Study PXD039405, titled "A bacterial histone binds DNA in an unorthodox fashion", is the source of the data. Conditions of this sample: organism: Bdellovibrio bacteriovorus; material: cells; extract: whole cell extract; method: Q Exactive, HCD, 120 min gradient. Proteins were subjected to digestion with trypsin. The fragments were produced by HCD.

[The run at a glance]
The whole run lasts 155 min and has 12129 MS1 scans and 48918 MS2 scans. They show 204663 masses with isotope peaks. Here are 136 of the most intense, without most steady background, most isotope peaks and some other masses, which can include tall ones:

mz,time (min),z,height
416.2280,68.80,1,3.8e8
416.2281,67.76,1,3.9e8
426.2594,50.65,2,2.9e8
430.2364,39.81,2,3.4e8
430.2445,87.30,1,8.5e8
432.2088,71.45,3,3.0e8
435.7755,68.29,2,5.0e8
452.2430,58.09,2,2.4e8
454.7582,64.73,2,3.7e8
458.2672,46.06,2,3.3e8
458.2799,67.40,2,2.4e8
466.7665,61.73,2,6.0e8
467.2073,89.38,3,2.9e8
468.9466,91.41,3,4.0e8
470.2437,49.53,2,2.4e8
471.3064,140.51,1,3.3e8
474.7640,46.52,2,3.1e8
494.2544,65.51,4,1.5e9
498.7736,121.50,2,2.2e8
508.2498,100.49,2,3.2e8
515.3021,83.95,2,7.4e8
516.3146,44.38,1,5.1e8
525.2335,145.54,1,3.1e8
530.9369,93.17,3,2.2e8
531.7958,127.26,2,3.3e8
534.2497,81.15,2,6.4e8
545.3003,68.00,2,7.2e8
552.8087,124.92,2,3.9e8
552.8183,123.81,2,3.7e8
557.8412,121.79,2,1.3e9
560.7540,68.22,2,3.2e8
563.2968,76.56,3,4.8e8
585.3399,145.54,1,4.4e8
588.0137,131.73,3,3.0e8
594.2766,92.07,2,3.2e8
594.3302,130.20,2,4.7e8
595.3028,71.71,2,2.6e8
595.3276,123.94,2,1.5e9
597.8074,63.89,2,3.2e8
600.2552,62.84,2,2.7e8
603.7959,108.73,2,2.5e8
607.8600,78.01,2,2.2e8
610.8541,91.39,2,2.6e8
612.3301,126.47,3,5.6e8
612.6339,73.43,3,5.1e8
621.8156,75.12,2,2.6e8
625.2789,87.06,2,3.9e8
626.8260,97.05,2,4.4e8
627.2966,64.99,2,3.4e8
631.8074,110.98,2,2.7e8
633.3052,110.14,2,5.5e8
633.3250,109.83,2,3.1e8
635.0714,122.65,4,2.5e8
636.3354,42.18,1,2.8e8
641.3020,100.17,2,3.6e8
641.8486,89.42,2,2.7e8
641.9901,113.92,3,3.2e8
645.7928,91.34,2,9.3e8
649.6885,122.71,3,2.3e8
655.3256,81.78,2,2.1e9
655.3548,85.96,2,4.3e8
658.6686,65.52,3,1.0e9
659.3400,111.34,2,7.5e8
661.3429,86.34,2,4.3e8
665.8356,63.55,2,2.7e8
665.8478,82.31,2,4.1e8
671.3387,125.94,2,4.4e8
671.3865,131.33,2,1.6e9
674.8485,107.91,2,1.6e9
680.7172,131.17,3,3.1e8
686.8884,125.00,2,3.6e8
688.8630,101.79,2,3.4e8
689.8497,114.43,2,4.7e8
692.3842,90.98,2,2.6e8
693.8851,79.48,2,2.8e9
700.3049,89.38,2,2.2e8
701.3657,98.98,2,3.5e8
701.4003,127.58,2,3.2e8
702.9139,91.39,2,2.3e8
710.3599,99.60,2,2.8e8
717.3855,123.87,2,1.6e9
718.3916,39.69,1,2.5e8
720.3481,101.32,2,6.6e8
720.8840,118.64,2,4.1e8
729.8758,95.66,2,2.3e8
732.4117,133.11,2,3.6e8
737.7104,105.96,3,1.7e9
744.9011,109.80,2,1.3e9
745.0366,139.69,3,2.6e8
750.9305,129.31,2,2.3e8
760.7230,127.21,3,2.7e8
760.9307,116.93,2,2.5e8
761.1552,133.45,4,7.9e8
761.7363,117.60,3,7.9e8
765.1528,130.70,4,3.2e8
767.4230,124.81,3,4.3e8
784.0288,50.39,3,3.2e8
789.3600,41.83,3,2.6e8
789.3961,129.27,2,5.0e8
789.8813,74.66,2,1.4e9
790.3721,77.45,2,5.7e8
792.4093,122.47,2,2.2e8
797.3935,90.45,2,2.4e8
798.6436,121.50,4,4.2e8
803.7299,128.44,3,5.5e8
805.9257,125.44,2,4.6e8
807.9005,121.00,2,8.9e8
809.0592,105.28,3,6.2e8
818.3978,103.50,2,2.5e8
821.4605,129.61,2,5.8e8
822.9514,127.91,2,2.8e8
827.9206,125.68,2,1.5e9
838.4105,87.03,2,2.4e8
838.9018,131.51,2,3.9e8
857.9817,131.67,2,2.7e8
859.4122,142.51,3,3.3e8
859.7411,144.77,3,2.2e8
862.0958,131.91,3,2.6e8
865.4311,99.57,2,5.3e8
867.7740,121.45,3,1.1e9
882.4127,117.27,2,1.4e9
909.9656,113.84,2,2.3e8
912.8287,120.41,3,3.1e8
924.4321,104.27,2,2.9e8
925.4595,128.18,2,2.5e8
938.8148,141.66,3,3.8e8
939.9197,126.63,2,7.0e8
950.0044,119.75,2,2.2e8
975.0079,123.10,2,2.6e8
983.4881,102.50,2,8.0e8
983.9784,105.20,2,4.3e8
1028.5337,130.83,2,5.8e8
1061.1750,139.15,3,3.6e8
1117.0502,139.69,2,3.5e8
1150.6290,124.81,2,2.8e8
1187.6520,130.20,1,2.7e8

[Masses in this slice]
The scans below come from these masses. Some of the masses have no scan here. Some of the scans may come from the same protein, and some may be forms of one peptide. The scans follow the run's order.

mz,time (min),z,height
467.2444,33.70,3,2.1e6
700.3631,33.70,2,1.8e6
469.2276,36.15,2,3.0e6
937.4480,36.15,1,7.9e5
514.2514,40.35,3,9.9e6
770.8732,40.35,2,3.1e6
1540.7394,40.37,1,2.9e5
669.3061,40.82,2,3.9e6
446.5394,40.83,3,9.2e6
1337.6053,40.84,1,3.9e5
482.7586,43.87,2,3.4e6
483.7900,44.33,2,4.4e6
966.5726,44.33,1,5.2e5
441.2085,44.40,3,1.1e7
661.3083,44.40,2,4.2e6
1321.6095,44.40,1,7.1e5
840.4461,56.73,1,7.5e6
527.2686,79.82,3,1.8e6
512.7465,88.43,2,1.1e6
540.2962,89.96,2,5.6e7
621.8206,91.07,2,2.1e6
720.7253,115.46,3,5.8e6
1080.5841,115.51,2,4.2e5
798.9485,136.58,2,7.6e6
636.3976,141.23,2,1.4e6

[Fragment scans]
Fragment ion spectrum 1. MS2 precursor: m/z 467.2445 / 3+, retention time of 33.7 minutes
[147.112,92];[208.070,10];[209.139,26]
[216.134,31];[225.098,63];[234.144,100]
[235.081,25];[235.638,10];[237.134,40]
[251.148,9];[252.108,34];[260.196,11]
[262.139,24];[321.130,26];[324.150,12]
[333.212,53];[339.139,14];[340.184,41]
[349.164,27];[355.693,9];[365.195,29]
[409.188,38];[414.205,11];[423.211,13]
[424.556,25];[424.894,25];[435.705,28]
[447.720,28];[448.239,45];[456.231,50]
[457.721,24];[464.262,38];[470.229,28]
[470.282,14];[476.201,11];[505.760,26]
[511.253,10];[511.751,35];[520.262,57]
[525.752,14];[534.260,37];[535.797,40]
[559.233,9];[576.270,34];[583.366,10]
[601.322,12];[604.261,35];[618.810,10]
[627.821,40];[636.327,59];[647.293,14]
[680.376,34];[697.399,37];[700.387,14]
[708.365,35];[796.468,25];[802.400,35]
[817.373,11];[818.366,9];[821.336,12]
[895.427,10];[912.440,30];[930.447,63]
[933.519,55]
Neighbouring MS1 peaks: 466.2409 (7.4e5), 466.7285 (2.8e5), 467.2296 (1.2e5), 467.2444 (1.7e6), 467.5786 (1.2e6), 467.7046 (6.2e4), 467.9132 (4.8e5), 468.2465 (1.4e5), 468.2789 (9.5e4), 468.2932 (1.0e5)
Matched peaks: y1 at 147.112; internal HV-28 at 209.139; y2-18 at 216.134; b5-18(2+) at 225.098; y2 at 234.144; y4(2+) at 235.638; internal HV at 237.134; internal LH at 251.148; internal NH at 252.108; internal SNH-18 at 321.130; y3 at 333.212; internal SNH at 339.139; internal NLH at 365.195; b8(2+) at 409.188; y11(3+) at 424.556; y11(3+) M+1 at 424.894; y12(3+) at 448.239; internal HVNL at 464.262; internal SNHH at 476.201; b10-17(2+) at 525.752; b10(2+) at 534.260; y9(2+) at 535.797; y5 at 583.366; b6 at 604.261; y11-17(2+) at 627.821; y11(2+) at 636.327; y6-17 at 680.376; y6 at 697.399; y7 at 796.468; b8 at 817.373; b9-18 at 912.440; b9 at 930.447; y8 at 933.519
Possible sequences:
- GASNHHVNLHVSK, very high, 99%
Protein: Putative molybdopterin oxidoreductase (Bd1612, Q6MML5)

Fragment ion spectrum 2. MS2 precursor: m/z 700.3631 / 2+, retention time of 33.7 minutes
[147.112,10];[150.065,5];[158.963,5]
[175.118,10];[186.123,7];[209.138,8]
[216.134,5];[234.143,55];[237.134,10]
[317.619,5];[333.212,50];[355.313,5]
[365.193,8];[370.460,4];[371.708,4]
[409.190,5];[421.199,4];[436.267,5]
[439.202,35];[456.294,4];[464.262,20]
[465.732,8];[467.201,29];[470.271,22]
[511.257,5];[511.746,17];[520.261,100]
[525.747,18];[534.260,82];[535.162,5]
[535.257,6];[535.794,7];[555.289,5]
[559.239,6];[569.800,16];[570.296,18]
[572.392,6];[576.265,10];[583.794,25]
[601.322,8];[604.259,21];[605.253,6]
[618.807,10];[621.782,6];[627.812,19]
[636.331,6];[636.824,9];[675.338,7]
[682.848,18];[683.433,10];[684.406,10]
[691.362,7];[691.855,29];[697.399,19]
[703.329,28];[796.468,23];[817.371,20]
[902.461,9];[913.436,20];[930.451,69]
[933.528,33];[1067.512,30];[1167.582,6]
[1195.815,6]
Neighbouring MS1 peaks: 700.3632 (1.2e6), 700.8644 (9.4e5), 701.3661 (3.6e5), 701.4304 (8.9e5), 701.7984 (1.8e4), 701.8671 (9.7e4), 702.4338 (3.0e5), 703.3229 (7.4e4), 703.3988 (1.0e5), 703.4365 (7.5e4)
The same neutral mass as scan 1, in a different charge state and at about the same time. Recurring here: scan 1's y1, y2, y3, y6, y7, y8, y9(2+) and y11(2+).
Matched peaks: y1 at 147.112; internal HV-28 at 209.138; y2-18 at 216.134; y2 at 234.143; internal HV at 237.134; y3 at 333.212; internal NLH at 365.193; b8(2+) at 409.190; a5 at 439.202; internal HVNL at 464.262; b9(2+) at 465.732; b5 at 467.201; y4 at 470.271; b10-17(2+) at 525.747; b10(2+) at 534.260; y9(2+) at 535.794; a6 at 576.265; b11(2+) at 583.794; b6 at 604.259; b12-17(2+) at 618.807; y11-17(2+) at 627.812; y11(2+) at 636.331; p-18(2+) at 691.362; p-17(2+) at 691.855; y6 at 697.399; b7 at 703.329; y7 at 796.468; b8 at 817.371; a9 at 902.461; b9-17 at 913.436; b9 at 930.451; y8 at 933.528; b10 at 1067.512; y10-17 at 1167.582
Possible sequences:
- GASNHHVNLHVSK, very high, 99%
Protein: Putative molybdopterin oxidoreductase (Bd1612, Q6MML5)

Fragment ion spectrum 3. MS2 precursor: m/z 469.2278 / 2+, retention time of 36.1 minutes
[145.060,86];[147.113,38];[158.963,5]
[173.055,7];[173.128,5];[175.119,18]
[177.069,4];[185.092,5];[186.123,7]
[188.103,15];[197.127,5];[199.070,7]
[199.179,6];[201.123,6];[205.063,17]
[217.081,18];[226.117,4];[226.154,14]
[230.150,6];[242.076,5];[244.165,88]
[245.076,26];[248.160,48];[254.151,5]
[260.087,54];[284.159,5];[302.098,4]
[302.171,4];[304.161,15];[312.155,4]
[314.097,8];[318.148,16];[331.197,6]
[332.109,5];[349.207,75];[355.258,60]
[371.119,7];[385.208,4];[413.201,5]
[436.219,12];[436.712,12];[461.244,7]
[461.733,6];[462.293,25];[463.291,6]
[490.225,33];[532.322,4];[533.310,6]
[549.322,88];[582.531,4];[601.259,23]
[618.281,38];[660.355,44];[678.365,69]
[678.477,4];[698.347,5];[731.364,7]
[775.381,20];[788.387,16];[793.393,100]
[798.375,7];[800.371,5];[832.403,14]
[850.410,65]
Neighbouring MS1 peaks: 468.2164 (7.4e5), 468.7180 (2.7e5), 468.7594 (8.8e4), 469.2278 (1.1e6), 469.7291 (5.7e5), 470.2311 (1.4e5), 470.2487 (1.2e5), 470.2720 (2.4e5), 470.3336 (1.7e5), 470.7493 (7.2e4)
Matched peaks: b2 at 145.060; y1 at 147.113; internal GD at 173.055; internal SL-28 at 173.128; internal ES-18 at 199.070; internal SL at 201.123; internal ES at 217.081; y2-18 at 230.150; b3-18 at 242.076; internal DE at 245.076; y2 at 248.160; b3 at 260.087; internal SLT-18 at 284.159; internal GDE at 302.098; internal SLT at 302.171; internal DES-18 at 314.097; y3-18 at 331.197; internal DES at 332.109; y3 at 349.207; b4-18 at 371.119; y4 at 462.293; y5 at 549.322; y6-18 at 660.355; y6 at 678.365; y7-18 at 775.381; y7 at 793.393; y8-18 at 832.403; y8 at 850.410
Possible sequences:
- SGDESLTTK, very high, 99%
Protein: Putative molybdopterin oxidoreductase (Bd1612, Q6MML5)
Likely interfering peptide: M(ox)GLQGEER, 2+, precursor 468.22. Ions: y1 at 175.119; b2 at 205.063; y2 at 304.161; b3 at 318.148; y4 at 490.225; y5 at 618.281; y6 at 731.364; y7 at 788.387

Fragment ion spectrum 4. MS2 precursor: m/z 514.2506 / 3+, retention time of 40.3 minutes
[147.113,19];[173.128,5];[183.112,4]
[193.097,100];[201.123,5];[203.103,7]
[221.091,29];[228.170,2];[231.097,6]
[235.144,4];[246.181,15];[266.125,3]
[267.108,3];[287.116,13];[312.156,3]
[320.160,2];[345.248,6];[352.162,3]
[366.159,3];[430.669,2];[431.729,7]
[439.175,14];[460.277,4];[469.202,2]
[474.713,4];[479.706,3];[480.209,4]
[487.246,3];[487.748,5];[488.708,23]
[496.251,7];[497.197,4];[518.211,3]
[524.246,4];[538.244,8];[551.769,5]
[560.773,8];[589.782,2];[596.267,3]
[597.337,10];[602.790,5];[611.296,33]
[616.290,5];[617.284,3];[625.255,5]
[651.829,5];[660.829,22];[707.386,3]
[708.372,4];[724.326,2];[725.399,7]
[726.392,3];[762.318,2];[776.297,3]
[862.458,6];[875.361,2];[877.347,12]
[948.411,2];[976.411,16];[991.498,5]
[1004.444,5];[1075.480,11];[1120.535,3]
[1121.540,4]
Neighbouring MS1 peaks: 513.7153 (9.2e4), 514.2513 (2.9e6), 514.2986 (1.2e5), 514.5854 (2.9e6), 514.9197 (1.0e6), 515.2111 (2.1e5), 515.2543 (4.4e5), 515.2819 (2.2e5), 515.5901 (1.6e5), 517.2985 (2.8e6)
Matched peaks: y1 at 147.113; y3(2+) at 173.128; internal VT-18 at 183.112; a2 at 193.097; internal VT at 201.123; internal TE-28 at 203.103; b2 at 221.091; y2-18 at 228.170; internal TE at 231.097; y2 at 246.181; internal HQ at 266.125; internal EH at 267.108; b3 at 320.160; y3 at 345.248; internal HDV at 352.162; y7(2+) at 431.729; y4 at 460.277; y8-18(2+) at 487.246; y8(2+) at 496.251; internal TEEH at 497.197; internal HQHD at 518.211; y9-18(2+) at 551.769; y9(2+) at 560.773; y5 at 597.337; y10-17(2+) at 602.790; y10(2+) at 611.296; y11-18(2+) at 651.829; y11(2+) at 660.829; y6-18 at 707.386; y6-17 at 708.372; y6 at 725.399; y7 at 862.458; y8 at 991.498; y9 at 1120.535; y9 M+1 at 1121.540
Possible sequences:
- GYVTEEHQHDVVK, very high, 99%
Protein: Putative molybdopterin oxidoreductase (Bd1612, Q6MML5)

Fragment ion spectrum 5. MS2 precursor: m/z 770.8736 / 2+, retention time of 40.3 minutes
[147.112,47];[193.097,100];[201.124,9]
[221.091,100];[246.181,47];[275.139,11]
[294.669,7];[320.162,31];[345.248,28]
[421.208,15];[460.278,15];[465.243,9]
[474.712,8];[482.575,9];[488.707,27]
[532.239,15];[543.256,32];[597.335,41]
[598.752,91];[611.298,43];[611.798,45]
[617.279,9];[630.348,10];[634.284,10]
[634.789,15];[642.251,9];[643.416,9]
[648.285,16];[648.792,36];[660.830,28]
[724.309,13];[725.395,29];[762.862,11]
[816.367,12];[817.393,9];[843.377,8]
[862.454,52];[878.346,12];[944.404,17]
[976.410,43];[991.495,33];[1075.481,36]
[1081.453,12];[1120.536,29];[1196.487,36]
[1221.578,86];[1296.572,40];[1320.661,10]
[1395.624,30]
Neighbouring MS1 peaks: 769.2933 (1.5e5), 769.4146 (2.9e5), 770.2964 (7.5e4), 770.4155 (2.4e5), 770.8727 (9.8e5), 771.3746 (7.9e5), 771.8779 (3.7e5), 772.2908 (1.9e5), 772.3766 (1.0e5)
Same neutral mass as scan 4, in a different charge state and at about the same time. Shared peaks include that scan's y4, y5, y6, y7, y8, y9, y10(2+) and y11(2+).
Matched peaks: y1 at 147.112; a2 at 193.097; internal VT at 201.124; b2 at 221.091; y2 at 246.181; b3 at 320.162; y3 at 345.248; b4 at 421.208; y4 at 460.278; b5-18 at 532.239; y5 at 597.335; b10(2+) at 598.752; y10(2+) at 611.298; y10(2+) M+1 at 611.798; b11(2+) at 648.285; y11(2+) at 660.830; y6 at 725.395; y7 at 862.454; b8 at 944.404; y8 at 991.495; b9 at 1081.453; y9 at 1120.536; b10 at 1196.487; y10 at 1221.578; y11 at 1320.661
Possible sequences:
- GYVTEEHQHDVVK, very high, 99%
Protein: Putative molybdopterin oxidoreductase (Bd1612, Q6MML5)

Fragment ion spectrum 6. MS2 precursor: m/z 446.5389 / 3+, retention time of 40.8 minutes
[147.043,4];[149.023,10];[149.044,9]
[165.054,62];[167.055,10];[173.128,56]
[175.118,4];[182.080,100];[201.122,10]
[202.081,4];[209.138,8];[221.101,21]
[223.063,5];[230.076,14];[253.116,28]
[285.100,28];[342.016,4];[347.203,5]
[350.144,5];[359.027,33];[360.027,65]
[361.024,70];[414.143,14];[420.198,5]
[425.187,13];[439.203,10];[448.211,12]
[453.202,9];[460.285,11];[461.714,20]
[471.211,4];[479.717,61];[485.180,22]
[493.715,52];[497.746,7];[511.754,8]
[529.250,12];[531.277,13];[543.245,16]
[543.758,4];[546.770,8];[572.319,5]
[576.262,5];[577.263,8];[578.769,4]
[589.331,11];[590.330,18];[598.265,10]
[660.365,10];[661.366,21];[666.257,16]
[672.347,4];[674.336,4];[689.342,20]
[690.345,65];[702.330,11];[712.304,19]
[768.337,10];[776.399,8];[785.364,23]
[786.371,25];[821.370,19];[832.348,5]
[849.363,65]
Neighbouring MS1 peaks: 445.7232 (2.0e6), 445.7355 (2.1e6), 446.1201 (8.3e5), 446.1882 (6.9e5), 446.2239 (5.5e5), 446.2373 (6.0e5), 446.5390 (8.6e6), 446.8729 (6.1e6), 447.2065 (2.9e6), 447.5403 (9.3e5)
Matched peaks: y1 at 182.080; b2-64 at 221.101; y2 at 253.116; b2 at 285.100; b3-64 at 350.144; b3 at 414.143; b7(2+) at 425.187; b4 at 485.180; b8(2+) at 493.715; b9(2+) at 543.245; b10(2+) at 578.769; b5 at 598.265; b6 at 712.304; b7-64 at 785.364; a7 at 821.370; b7 at 849.363
Possible sequences:
- M(ox)HEALNHHVAY, very high, 99%
Protein: Putative molybdopterin oxidoreductase (Bd1612, Q6MML5)
Likely interfering peptide: NDAELTAR, 2+, precursor 445.22. Ions: y1 at 175.118; b2 at 230.076; y3 at 347.203; y4 at 460.285; y5 at 589.331; y6 at 660.365

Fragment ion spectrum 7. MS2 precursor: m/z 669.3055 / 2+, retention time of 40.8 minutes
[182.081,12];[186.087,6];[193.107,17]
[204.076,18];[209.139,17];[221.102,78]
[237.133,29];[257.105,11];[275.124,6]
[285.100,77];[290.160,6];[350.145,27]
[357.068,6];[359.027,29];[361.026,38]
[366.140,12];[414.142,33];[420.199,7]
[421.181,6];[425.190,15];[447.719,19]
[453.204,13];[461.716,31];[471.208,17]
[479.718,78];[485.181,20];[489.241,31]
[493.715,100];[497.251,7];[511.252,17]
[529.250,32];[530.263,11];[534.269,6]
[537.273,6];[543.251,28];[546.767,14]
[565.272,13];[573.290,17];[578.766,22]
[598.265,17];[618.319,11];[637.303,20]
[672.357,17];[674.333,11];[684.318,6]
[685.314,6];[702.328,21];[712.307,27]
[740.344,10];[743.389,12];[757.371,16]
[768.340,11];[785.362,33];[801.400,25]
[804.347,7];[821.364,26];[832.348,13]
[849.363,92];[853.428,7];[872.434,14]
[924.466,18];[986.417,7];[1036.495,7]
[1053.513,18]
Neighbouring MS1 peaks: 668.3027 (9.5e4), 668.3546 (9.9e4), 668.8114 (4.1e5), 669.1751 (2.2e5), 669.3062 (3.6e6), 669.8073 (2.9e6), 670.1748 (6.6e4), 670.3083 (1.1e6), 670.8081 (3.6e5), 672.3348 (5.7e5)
The same neutral mass as scan 6, in a different charge state and at about the same time. Shared peaks include scan 6's b5, b6, b7, b7(2+), b8(2+), b9(2+), b10(2+) and y1.
Matched peaks: y1 at 182.081; internal HV-28 at 209.139; b2-64 at 221.102; internal HV at 237.133; a2 at 257.105; internal HH at 275.124; b2 at 285.100; b3-64 at 350.145; b3 at 414.142; b4-64 at 421.181; b7(2+) at 425.190; b4 at 485.181; y4 at 489.241; b8(2+) at 493.715; b5-64 at 534.269; b9(2+) at 543.251; b10(2+) at 578.766; b5 at 598.265; p-64(2+) at 637.303; b6 at 712.307; y6 at 740.344; b7-64 at 785.362; a7 at 821.364; b7 at 849.363; y7 at 853.428; y8 at 924.466; b8 at 986.417; y9 at 1053.513
Possible sequences:
- M(ox)HEALNHHVAY, very high, 99%
Protein: Putative molybdopterin oxidoreductase (Bd1612, Q6MML5)

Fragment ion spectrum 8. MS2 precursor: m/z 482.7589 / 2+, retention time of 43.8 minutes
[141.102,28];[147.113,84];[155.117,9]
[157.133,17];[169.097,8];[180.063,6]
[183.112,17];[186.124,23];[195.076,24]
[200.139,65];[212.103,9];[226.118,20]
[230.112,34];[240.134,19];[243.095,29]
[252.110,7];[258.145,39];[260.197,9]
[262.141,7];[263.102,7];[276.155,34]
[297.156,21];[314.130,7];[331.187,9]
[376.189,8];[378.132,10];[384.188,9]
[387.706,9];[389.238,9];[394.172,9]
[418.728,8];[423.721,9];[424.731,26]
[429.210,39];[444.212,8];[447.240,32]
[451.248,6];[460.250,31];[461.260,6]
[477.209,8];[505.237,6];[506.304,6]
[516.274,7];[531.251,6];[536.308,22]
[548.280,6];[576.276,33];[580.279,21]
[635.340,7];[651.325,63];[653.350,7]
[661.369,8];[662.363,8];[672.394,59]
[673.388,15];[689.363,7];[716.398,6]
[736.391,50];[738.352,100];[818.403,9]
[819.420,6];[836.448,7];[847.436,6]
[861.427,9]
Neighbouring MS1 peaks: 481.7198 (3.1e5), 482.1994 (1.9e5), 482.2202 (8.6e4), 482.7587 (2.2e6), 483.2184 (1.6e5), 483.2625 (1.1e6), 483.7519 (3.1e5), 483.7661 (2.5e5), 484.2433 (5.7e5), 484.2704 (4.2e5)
Matched peaks: y1 at 147.113; b2-18 at 183.112; y2-18 at 258.145; y2 at 276.155; b3-18 at 297.156; y3 at 389.238; b4 at 429.210; y4 at 536.308; a5 at 548.280; b5 at 576.276; a6 at 661.369; b6 at 689.363; b7 at 818.403
Possible sequences:
- LSNNFLEK, moderate, 75%
- GGNISFLEK, very low, 15%
Protein: PF08002 family protein (LMANV2_170031, A0AAQ1NVC8, Leptospira interrogans), if the peptide is right

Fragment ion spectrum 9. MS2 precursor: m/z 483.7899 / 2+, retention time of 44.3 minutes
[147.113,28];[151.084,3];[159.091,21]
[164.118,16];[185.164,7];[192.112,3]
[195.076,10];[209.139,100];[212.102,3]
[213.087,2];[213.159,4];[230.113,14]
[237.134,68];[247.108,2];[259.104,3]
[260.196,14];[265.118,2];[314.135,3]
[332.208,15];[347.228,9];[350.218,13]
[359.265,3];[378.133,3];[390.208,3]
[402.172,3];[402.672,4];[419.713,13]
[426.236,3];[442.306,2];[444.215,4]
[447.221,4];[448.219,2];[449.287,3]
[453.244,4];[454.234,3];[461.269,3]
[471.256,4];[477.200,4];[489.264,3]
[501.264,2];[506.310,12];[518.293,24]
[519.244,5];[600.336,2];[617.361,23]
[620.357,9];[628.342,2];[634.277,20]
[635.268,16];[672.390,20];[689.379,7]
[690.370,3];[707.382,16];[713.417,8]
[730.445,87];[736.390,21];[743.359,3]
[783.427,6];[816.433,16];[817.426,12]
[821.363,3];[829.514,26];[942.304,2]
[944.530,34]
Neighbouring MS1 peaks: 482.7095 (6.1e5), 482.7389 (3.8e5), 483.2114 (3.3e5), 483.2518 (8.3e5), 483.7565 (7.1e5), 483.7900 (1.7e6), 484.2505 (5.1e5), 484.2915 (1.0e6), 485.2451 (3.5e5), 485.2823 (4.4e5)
Matched peaks: y1 at 147.113; internal VI-28 at 185.164; a2 at 209.139; internal VI at 213.159; b2 at 237.134; internal GNS at 259.104; y2 at 260.196; b3-18 at 332.208; y3 at 347.228; b3 at 350.218; b4 at 449.287; y4 at 461.269; y5-17 at 501.264; b5 at 506.310; y5 at 518.293; y6-17 at 600.336; y6 at 617.361; b6 at 620.357; b7 at 707.382; y7-17 at 713.417; y7 at 730.445; y8 at 829.514
Possible sequences:
- HVIVGNSLK, very high, 99%
Protein: Putative molybdopterin oxidoreductase (Bd1612, Q6MML5)

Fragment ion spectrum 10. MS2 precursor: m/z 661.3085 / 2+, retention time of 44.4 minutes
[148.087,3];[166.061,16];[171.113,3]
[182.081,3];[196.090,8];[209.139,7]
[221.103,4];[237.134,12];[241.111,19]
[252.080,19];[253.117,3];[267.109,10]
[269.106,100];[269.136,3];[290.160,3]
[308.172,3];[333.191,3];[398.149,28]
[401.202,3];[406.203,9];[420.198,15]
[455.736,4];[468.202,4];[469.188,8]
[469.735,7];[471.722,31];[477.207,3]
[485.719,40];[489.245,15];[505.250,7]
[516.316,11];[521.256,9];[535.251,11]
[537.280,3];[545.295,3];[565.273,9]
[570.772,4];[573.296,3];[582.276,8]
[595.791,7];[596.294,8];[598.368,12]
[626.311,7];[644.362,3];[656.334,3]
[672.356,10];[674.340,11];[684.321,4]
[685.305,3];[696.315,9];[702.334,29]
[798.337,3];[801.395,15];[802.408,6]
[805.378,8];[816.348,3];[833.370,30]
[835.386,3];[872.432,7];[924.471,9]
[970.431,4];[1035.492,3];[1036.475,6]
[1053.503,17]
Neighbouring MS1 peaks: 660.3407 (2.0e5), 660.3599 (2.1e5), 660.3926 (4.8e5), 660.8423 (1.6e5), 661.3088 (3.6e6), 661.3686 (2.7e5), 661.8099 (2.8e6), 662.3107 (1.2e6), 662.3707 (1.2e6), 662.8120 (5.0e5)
Compared with scan 6, the neutral mass is about 15.99 Da lighter. The peaks in common include scan 6's y1 and y2. Moved by the same mass: scan 6's b2 to 269.106, b3 to 398.149, b4 to 469.188, b5 to 582.276, b6 to 696.315.
Matched peaks: internal VA at 171.113; y1 at 182.081; internal HV-28 at 209.139; internal HV at 237.134; a2 at 241.111; y2 at 253.117; internal HE at 267.109; b2 at 269.106; internal HVA at 308.172; b3 at 398.149; b4 at 469.188; b8-17(2+) at 477.207; b8(2+) at 485.719; y4 at 489.245; b9(2+) at 535.251; b10(2+) at 570.772; b5 at 582.276; y10(2+) at 595.791; y10(2+) M+1 at 596.294; y5 at 626.311; b6 at 696.315; a7 at 805.378; b7-17 at 816.348; b7 at 833.370; y8 at 924.471; b8 at 970.431; y9-18 at 1035.492; y9-17 at 1036.475; y9 at 1053.503
Possible sequences:
- MHEALNHHVAY, very high, 99%
Protein: Putative molybdopterin oxidoreductase (Bd1612, Q6MML5)

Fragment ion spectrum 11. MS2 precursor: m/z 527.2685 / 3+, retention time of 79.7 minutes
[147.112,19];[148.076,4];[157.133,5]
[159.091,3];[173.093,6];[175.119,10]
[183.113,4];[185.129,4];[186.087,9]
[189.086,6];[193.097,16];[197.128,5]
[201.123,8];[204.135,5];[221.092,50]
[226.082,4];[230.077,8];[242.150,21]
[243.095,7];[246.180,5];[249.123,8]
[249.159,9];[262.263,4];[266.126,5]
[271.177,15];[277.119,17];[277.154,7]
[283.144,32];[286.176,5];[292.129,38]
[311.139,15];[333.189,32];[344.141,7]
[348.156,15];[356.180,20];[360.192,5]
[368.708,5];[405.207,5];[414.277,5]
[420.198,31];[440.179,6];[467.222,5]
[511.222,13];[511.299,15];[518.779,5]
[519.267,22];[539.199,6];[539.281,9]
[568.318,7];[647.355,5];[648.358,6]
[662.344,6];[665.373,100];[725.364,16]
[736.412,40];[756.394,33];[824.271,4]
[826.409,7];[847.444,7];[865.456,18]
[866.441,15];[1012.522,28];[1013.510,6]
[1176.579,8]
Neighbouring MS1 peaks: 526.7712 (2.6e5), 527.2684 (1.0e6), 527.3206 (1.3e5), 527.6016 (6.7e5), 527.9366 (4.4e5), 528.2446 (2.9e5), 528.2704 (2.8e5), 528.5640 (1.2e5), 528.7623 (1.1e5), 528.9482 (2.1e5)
Matched peaks: y1 at 147.112; internal AL-28 at 157.133; internal AL at 185.129; a2 at 193.097; b2 at 221.092; internal GAL at 242.150; y2 at 246.180; internal FE-28 at 249.123; internal LY-28 at 249.159; internal HQ at 266.126; internal FE at 277.119; internal LY at 277.154; internal YF-28 at 283.144; b3 at 292.129; internal YF at 311.139; y6(2+) at 333.189; internal FEA at 348.156; y7-17(2+) at 360.192; y7(2+) at 368.708; internal PGHQ at 420.198; internal YFE at 440.179; internal YFEA at 511.222; y4 at 511.299; internal PGHQV at 519.267; y5 at 568.318; y6 at 665.373; y7 at 736.412; y8-18 at 847.444; y8 at 865.456; y9 at 1012.522
Possible sequences:
- YGALYFEAPGHQVK, very high, 99%
Protein: Homoserine kinase (thrB, Q6MLG6)

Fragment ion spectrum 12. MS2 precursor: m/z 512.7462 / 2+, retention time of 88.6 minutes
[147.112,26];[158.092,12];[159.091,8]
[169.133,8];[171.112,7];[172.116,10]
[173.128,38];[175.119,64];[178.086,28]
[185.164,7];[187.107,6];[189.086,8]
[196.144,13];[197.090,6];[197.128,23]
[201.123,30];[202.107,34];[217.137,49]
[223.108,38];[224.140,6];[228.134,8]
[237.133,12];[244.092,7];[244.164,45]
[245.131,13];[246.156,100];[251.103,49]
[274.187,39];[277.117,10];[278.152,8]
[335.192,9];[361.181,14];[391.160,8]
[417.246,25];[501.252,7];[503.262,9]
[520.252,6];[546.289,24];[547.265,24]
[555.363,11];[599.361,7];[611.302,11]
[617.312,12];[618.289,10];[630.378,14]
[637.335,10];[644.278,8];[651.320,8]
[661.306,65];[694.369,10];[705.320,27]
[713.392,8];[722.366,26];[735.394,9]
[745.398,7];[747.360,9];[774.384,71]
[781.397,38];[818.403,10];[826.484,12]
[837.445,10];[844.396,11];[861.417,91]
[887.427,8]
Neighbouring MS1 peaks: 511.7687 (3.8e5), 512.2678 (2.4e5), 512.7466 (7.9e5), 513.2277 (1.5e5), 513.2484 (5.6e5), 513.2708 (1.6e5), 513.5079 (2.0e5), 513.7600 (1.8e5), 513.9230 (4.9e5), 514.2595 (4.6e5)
Matched peaks: y1-17 at 158.092; W immonium at 159.091; internal SL-28 at 173.128; y1 at 175.119; internal SL at 201.123; a2 at 223.108; internal LN at 228.134; y2 at 246.156; b2 at 251.103; y3 at 361.181; y4 at 547.265; y5-17 at 644.278; y5 at 661.306; y6 at 774.384; y7-17 at 844.396; y7 at 861.417
Possible sequences:
- YSLNWDAR, very high, 99%
Protein: Homoserine kinase (thrB, Q6MLG6)

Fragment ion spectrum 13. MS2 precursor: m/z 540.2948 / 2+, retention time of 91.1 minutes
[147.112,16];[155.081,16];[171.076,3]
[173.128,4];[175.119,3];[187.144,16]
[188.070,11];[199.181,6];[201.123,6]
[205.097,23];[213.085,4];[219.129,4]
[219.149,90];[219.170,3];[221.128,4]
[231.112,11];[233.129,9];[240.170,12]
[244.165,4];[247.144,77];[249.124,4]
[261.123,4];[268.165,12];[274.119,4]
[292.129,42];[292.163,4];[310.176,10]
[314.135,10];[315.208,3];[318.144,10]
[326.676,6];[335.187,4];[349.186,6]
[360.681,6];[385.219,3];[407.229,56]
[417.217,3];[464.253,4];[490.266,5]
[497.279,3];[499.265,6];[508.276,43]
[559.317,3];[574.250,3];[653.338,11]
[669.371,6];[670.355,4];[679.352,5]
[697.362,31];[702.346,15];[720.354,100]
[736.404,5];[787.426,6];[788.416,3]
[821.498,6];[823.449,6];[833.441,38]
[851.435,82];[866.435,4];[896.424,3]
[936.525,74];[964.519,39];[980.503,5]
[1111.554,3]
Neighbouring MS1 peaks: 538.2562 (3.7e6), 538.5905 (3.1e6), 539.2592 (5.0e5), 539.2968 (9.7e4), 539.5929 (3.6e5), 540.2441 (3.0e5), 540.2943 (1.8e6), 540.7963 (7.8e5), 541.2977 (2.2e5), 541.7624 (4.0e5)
Matched peaks: y1 at 147.112; internal PD at 213.085; a2 at 219.149; internal PY-28 at 233.129; b2 at 247.144; internal PY at 261.123; y2-18 at 292.163; y2 at 310.176; internal PDT at 314.135; y6(2+) at 360.681; y3 at 407.229; y4-18 at 490.266; y4 at 508.276; internal PDTPY at 574.250; y6-18 at 702.346; y6 at 720.354; y7 at 833.441; y8 at 980.503
Possible sequences:
- VFIPDTPYK, very high, 99%
Protein: Homoserine kinase (thrB, Q6MLG6)

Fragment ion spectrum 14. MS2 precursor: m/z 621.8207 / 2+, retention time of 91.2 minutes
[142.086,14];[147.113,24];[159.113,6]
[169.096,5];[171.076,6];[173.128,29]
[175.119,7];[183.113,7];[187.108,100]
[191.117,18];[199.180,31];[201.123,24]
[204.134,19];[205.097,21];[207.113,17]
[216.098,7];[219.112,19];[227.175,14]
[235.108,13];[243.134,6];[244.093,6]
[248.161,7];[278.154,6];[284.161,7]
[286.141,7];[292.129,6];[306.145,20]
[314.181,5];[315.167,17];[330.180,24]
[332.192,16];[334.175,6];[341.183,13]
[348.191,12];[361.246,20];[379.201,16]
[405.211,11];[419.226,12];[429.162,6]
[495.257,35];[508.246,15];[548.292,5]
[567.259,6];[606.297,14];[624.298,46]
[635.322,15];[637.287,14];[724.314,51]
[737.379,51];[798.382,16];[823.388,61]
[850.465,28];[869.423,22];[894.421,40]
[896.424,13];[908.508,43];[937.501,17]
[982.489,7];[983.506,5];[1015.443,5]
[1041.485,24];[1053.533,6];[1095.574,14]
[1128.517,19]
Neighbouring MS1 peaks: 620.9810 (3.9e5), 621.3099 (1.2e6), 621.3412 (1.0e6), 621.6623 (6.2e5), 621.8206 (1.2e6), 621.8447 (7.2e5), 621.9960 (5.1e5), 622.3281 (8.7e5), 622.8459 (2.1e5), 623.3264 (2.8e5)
Matched peaks: y1 at 147.113; y2-17 at 187.108; y2 at 204.134; b2 at 205.097; a3 at 278.154; b3 at 306.145; y3-18 at 314.181; y3-17 at 315.167; y3 at 332.192; y4 at 495.257; y10(2+) at 548.292; y5 at 624.298; y6 at 737.379; y7 at 850.465; y8 at 937.501; y10 at 1095.574
Possible sequences:
- FGTSLIEYQGK, very high, 99%
Protein: Homoserine kinase (thrB, Q6MLG6)

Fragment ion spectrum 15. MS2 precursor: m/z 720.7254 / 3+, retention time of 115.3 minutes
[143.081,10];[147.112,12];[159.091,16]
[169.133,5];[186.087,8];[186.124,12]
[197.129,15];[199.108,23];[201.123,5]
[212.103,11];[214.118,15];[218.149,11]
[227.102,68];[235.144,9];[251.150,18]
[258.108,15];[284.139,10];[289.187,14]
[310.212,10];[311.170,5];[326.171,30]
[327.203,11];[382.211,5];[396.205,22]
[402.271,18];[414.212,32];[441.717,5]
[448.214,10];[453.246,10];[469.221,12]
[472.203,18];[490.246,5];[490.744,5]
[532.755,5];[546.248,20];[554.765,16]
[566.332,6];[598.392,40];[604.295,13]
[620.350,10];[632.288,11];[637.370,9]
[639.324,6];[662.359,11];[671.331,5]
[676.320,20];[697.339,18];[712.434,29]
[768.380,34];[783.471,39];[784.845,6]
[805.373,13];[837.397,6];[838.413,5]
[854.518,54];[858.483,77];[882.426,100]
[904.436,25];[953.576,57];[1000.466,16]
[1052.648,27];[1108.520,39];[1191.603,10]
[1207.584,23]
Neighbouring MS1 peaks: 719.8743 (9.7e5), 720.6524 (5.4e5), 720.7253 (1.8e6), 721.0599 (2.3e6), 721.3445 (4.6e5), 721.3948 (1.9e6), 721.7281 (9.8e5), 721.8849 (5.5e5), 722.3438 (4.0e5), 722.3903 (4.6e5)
Matched peaks: internal AA at 143.081; y1 at 147.112; W immonium at 159.091; internal PV-28 at 169.133; internal AN at 186.087; internal PV at 197.129; internal PE-28 at 199.108; y2-17 at 201.123; internal NP at 212.103; y2 at 218.149; internal PE at 227.102; b2 at 251.150; internal PW at 284.139; y3 at 289.187; internal PVI at 310.212; internal NPV at 311.170; internal PEV at 326.171; b3-18 at 396.205; y4 at 402.271; b3 at 414.212; b7(2+) at 441.717; internal PWAN at 469.221; b8(2+) at 490.246; b8(2+) M+1 at 490.744; b9-17(2+) at 546.248; b9(2+) at 554.765; y6 at 598.392; b10(2+) at 604.295; b5 at 697.339; y7 at 712.434; b6 at 768.380; y8 at 783.471; b7 at 882.426; y10 at 953.576; y11 at 1052.648; b9 at 1108.520; b10 at 1207.584
Possible sequences:
- HLYPWANPEVVAANPVIAAK, very high, 99%
Protein: Putative molybdopterin oxidoreductase (Bd1612, Q6MML5)

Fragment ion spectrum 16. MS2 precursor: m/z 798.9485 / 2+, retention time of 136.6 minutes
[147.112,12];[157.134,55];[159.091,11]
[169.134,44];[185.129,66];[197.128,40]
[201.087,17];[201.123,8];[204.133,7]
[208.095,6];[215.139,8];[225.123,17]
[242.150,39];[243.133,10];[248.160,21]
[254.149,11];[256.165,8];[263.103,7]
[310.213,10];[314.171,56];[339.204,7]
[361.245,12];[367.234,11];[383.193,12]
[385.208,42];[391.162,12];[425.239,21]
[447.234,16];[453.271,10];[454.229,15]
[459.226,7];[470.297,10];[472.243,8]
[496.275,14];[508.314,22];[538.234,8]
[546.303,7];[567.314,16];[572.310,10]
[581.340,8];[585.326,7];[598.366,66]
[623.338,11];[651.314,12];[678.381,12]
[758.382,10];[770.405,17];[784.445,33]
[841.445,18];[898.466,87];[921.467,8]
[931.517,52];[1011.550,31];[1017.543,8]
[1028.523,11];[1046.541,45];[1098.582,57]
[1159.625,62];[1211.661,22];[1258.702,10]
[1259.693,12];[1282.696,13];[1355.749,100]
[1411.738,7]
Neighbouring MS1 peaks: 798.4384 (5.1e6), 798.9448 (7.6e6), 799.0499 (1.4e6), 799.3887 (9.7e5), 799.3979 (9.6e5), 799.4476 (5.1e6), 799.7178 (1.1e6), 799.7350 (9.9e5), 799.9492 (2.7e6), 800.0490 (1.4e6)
Matched peaks: W immonium at 159.091; b2-17 at 225.123; b2 at 242.150; internal PVL at 310.213; b3 at 339.204; internal PVLD at 425.239; internal PVLDF at 572.310; y6-17 at 581.340; y6 at 598.366; y12(2+) at 678.381; internal PVLDFW at 758.382; y7 at 784.445; y8 at 931.517; y9-18 at 1028.523; y9 at 1046.541; y10 at 1159.625; y11 at 1258.702; y12 at 1355.749
Possible sequences:
- LQPVLDFWPLGGVR, very high, 99%
Protein: Homoserine kinase (thrB, Q6MLG6)
Likely interfering peptide: ALEALSLGAFDFITK, 2+, precursor 798.44. Ions: y1 at 147.112; b2 at 185.129; y2 at 248.160; b3 at 314.171; y3 at 361.245; b4 at 385.208; y4 at 508.314; b6 at 585.326; y5 at 623.338; y6 at 770.405; y7 at 841.445; y8 at 898.466; y9 at 1011.550; y10 at 1098.582; y11 at 1211.661; y12 at 1282.696

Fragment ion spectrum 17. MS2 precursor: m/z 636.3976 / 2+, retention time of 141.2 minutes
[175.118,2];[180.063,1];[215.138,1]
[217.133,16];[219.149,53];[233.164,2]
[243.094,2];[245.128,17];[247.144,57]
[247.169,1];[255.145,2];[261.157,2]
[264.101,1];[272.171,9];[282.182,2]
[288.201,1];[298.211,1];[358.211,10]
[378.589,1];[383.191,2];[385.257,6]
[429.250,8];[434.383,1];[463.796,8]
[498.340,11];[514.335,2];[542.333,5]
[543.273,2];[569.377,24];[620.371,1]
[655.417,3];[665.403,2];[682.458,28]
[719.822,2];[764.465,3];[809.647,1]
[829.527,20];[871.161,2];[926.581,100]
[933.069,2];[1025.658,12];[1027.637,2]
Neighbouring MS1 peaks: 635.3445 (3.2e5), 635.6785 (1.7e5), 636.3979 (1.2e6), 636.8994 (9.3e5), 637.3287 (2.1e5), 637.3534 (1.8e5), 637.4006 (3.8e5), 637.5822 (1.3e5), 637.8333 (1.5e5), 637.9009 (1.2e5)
Matched peaks: y1 at 175.118; internal PF-28 at 217.133; a2 at 219.149; internal PF at 245.128; b2 at 247.144; y2-17 at 255.145; y2 at 272.171; internal LAL at 298.211; internal PFL at 358.211; y3 at 385.257; internal PFLA at 429.250; y8(2+) at 463.796; y4 at 498.340; internal PFLAL at 542.333; y5 at 569.377; internal PFLALL at 655.417; y6 at 682.458; y7 at 829.527; y8 at 926.581; y9 at 1025.658
Possible sequences:
- FVVPFLALLPR, very high, 99%
Protein: Putative molybdopterin oxidoreductase (Bd1612, Q6MML5)

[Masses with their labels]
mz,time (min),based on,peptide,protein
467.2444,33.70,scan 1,GASNHHVNLHVSK,Putative molybdopterin oxidoreductase (Q6MML5)
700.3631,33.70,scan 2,GASNHHVNLHVSK,Putative molybdopterin oxidoreductase (Q6MML5)
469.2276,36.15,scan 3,SGDESLTTK,Putative molybdopterin oxidoreductase (Q6MML5)
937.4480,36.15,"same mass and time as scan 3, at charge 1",SGDESLTTK,Putative molybdopterin oxidoreductase (Q6MML5)
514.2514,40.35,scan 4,GYVTEEHQHDVVK,Putative molybdopterin oxidoreductase (Q6MML5)
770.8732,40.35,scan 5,GYVTEEHQHDVVK,Putative molybdopterin oxidoreductase (Q6MML5)
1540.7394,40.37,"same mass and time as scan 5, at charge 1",GYVTEEHQHDVVK,Putative molybdopterin oxidoreductase (Q6MML5)
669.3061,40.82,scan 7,M(ox)HEALNHHVAY,Putative molybdopterin oxidoreductase (Q6MML5)
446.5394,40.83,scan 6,M(ox)HEALNHHVAY,Putative molybdopterin oxidoreductase (Q6MML5)
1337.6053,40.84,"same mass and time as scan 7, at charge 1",M(ox)HEALNHHVAY,Putative molybdopterin oxidoreductase (Q6MML5)
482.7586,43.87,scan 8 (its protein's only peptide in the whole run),LSNNFLEK (uncertain),"PF08002 family protein (A0AAQ1NVC8), if the peptide is right (rests on one peptide)"
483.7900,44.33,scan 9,HVIVGNSLK,Putative molybdopterin oxidoreductase (Q6MML5)
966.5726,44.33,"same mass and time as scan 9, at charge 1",HVIVGNSLK,Putative molybdopterin oxidoreductase (Q6MML5)
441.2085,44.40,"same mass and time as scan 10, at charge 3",MHEALNHHVAY,Putative molybdopterin oxidoreductase (Q6MML5)
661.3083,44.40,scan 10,MHEALNHHVAY,Putative molybdopterin oxidoreductase (Q6MML5)
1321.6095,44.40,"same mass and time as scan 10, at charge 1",MHEALNHHVAY,Putative molybdopterin oxidoreductase (Q6MML5)
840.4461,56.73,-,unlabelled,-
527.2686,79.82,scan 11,YGALYFEAPGHQVK,thrB
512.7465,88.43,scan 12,YSLNWDAR,thrB
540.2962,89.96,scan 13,VFIPDTPYK,thrB
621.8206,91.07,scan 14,FGTSLIEYQGK,thrB
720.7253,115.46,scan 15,HLYPWANPEVVAANPVIAAK,Putative molybdopterin oxidoreductase (Q6MML5)
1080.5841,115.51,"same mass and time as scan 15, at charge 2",HLYPWANPEVVAANPVIAAK,Putative molybdopterin oxidoreductase (Q6MML5)
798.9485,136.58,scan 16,LQPVLDFWPLGGVR,thrB
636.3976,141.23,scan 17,FVVPFLALLPR,Putative molybdopterin oxidoreductase (Q6MML5)

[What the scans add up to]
- Scans 1, 2, 3, 4, 5, 6, 7, 9, 10, 15 and 17: 7 peptides of Putative molybdopterin oxidoreductase (Bd1612, Q6MML5). These scans cover residues 2-14, 110-129, 154-162, 166-174, 241-253, 305-315 and 390-400 of its 400 residues.
- Scans 11, 12, 13, 14 and 16: 5 peptides of Homoserine kinase (thrB, Q6MLG6). These scans cover residues 20-33, 94-118, 152-159 and 312-320 of its 333 residues.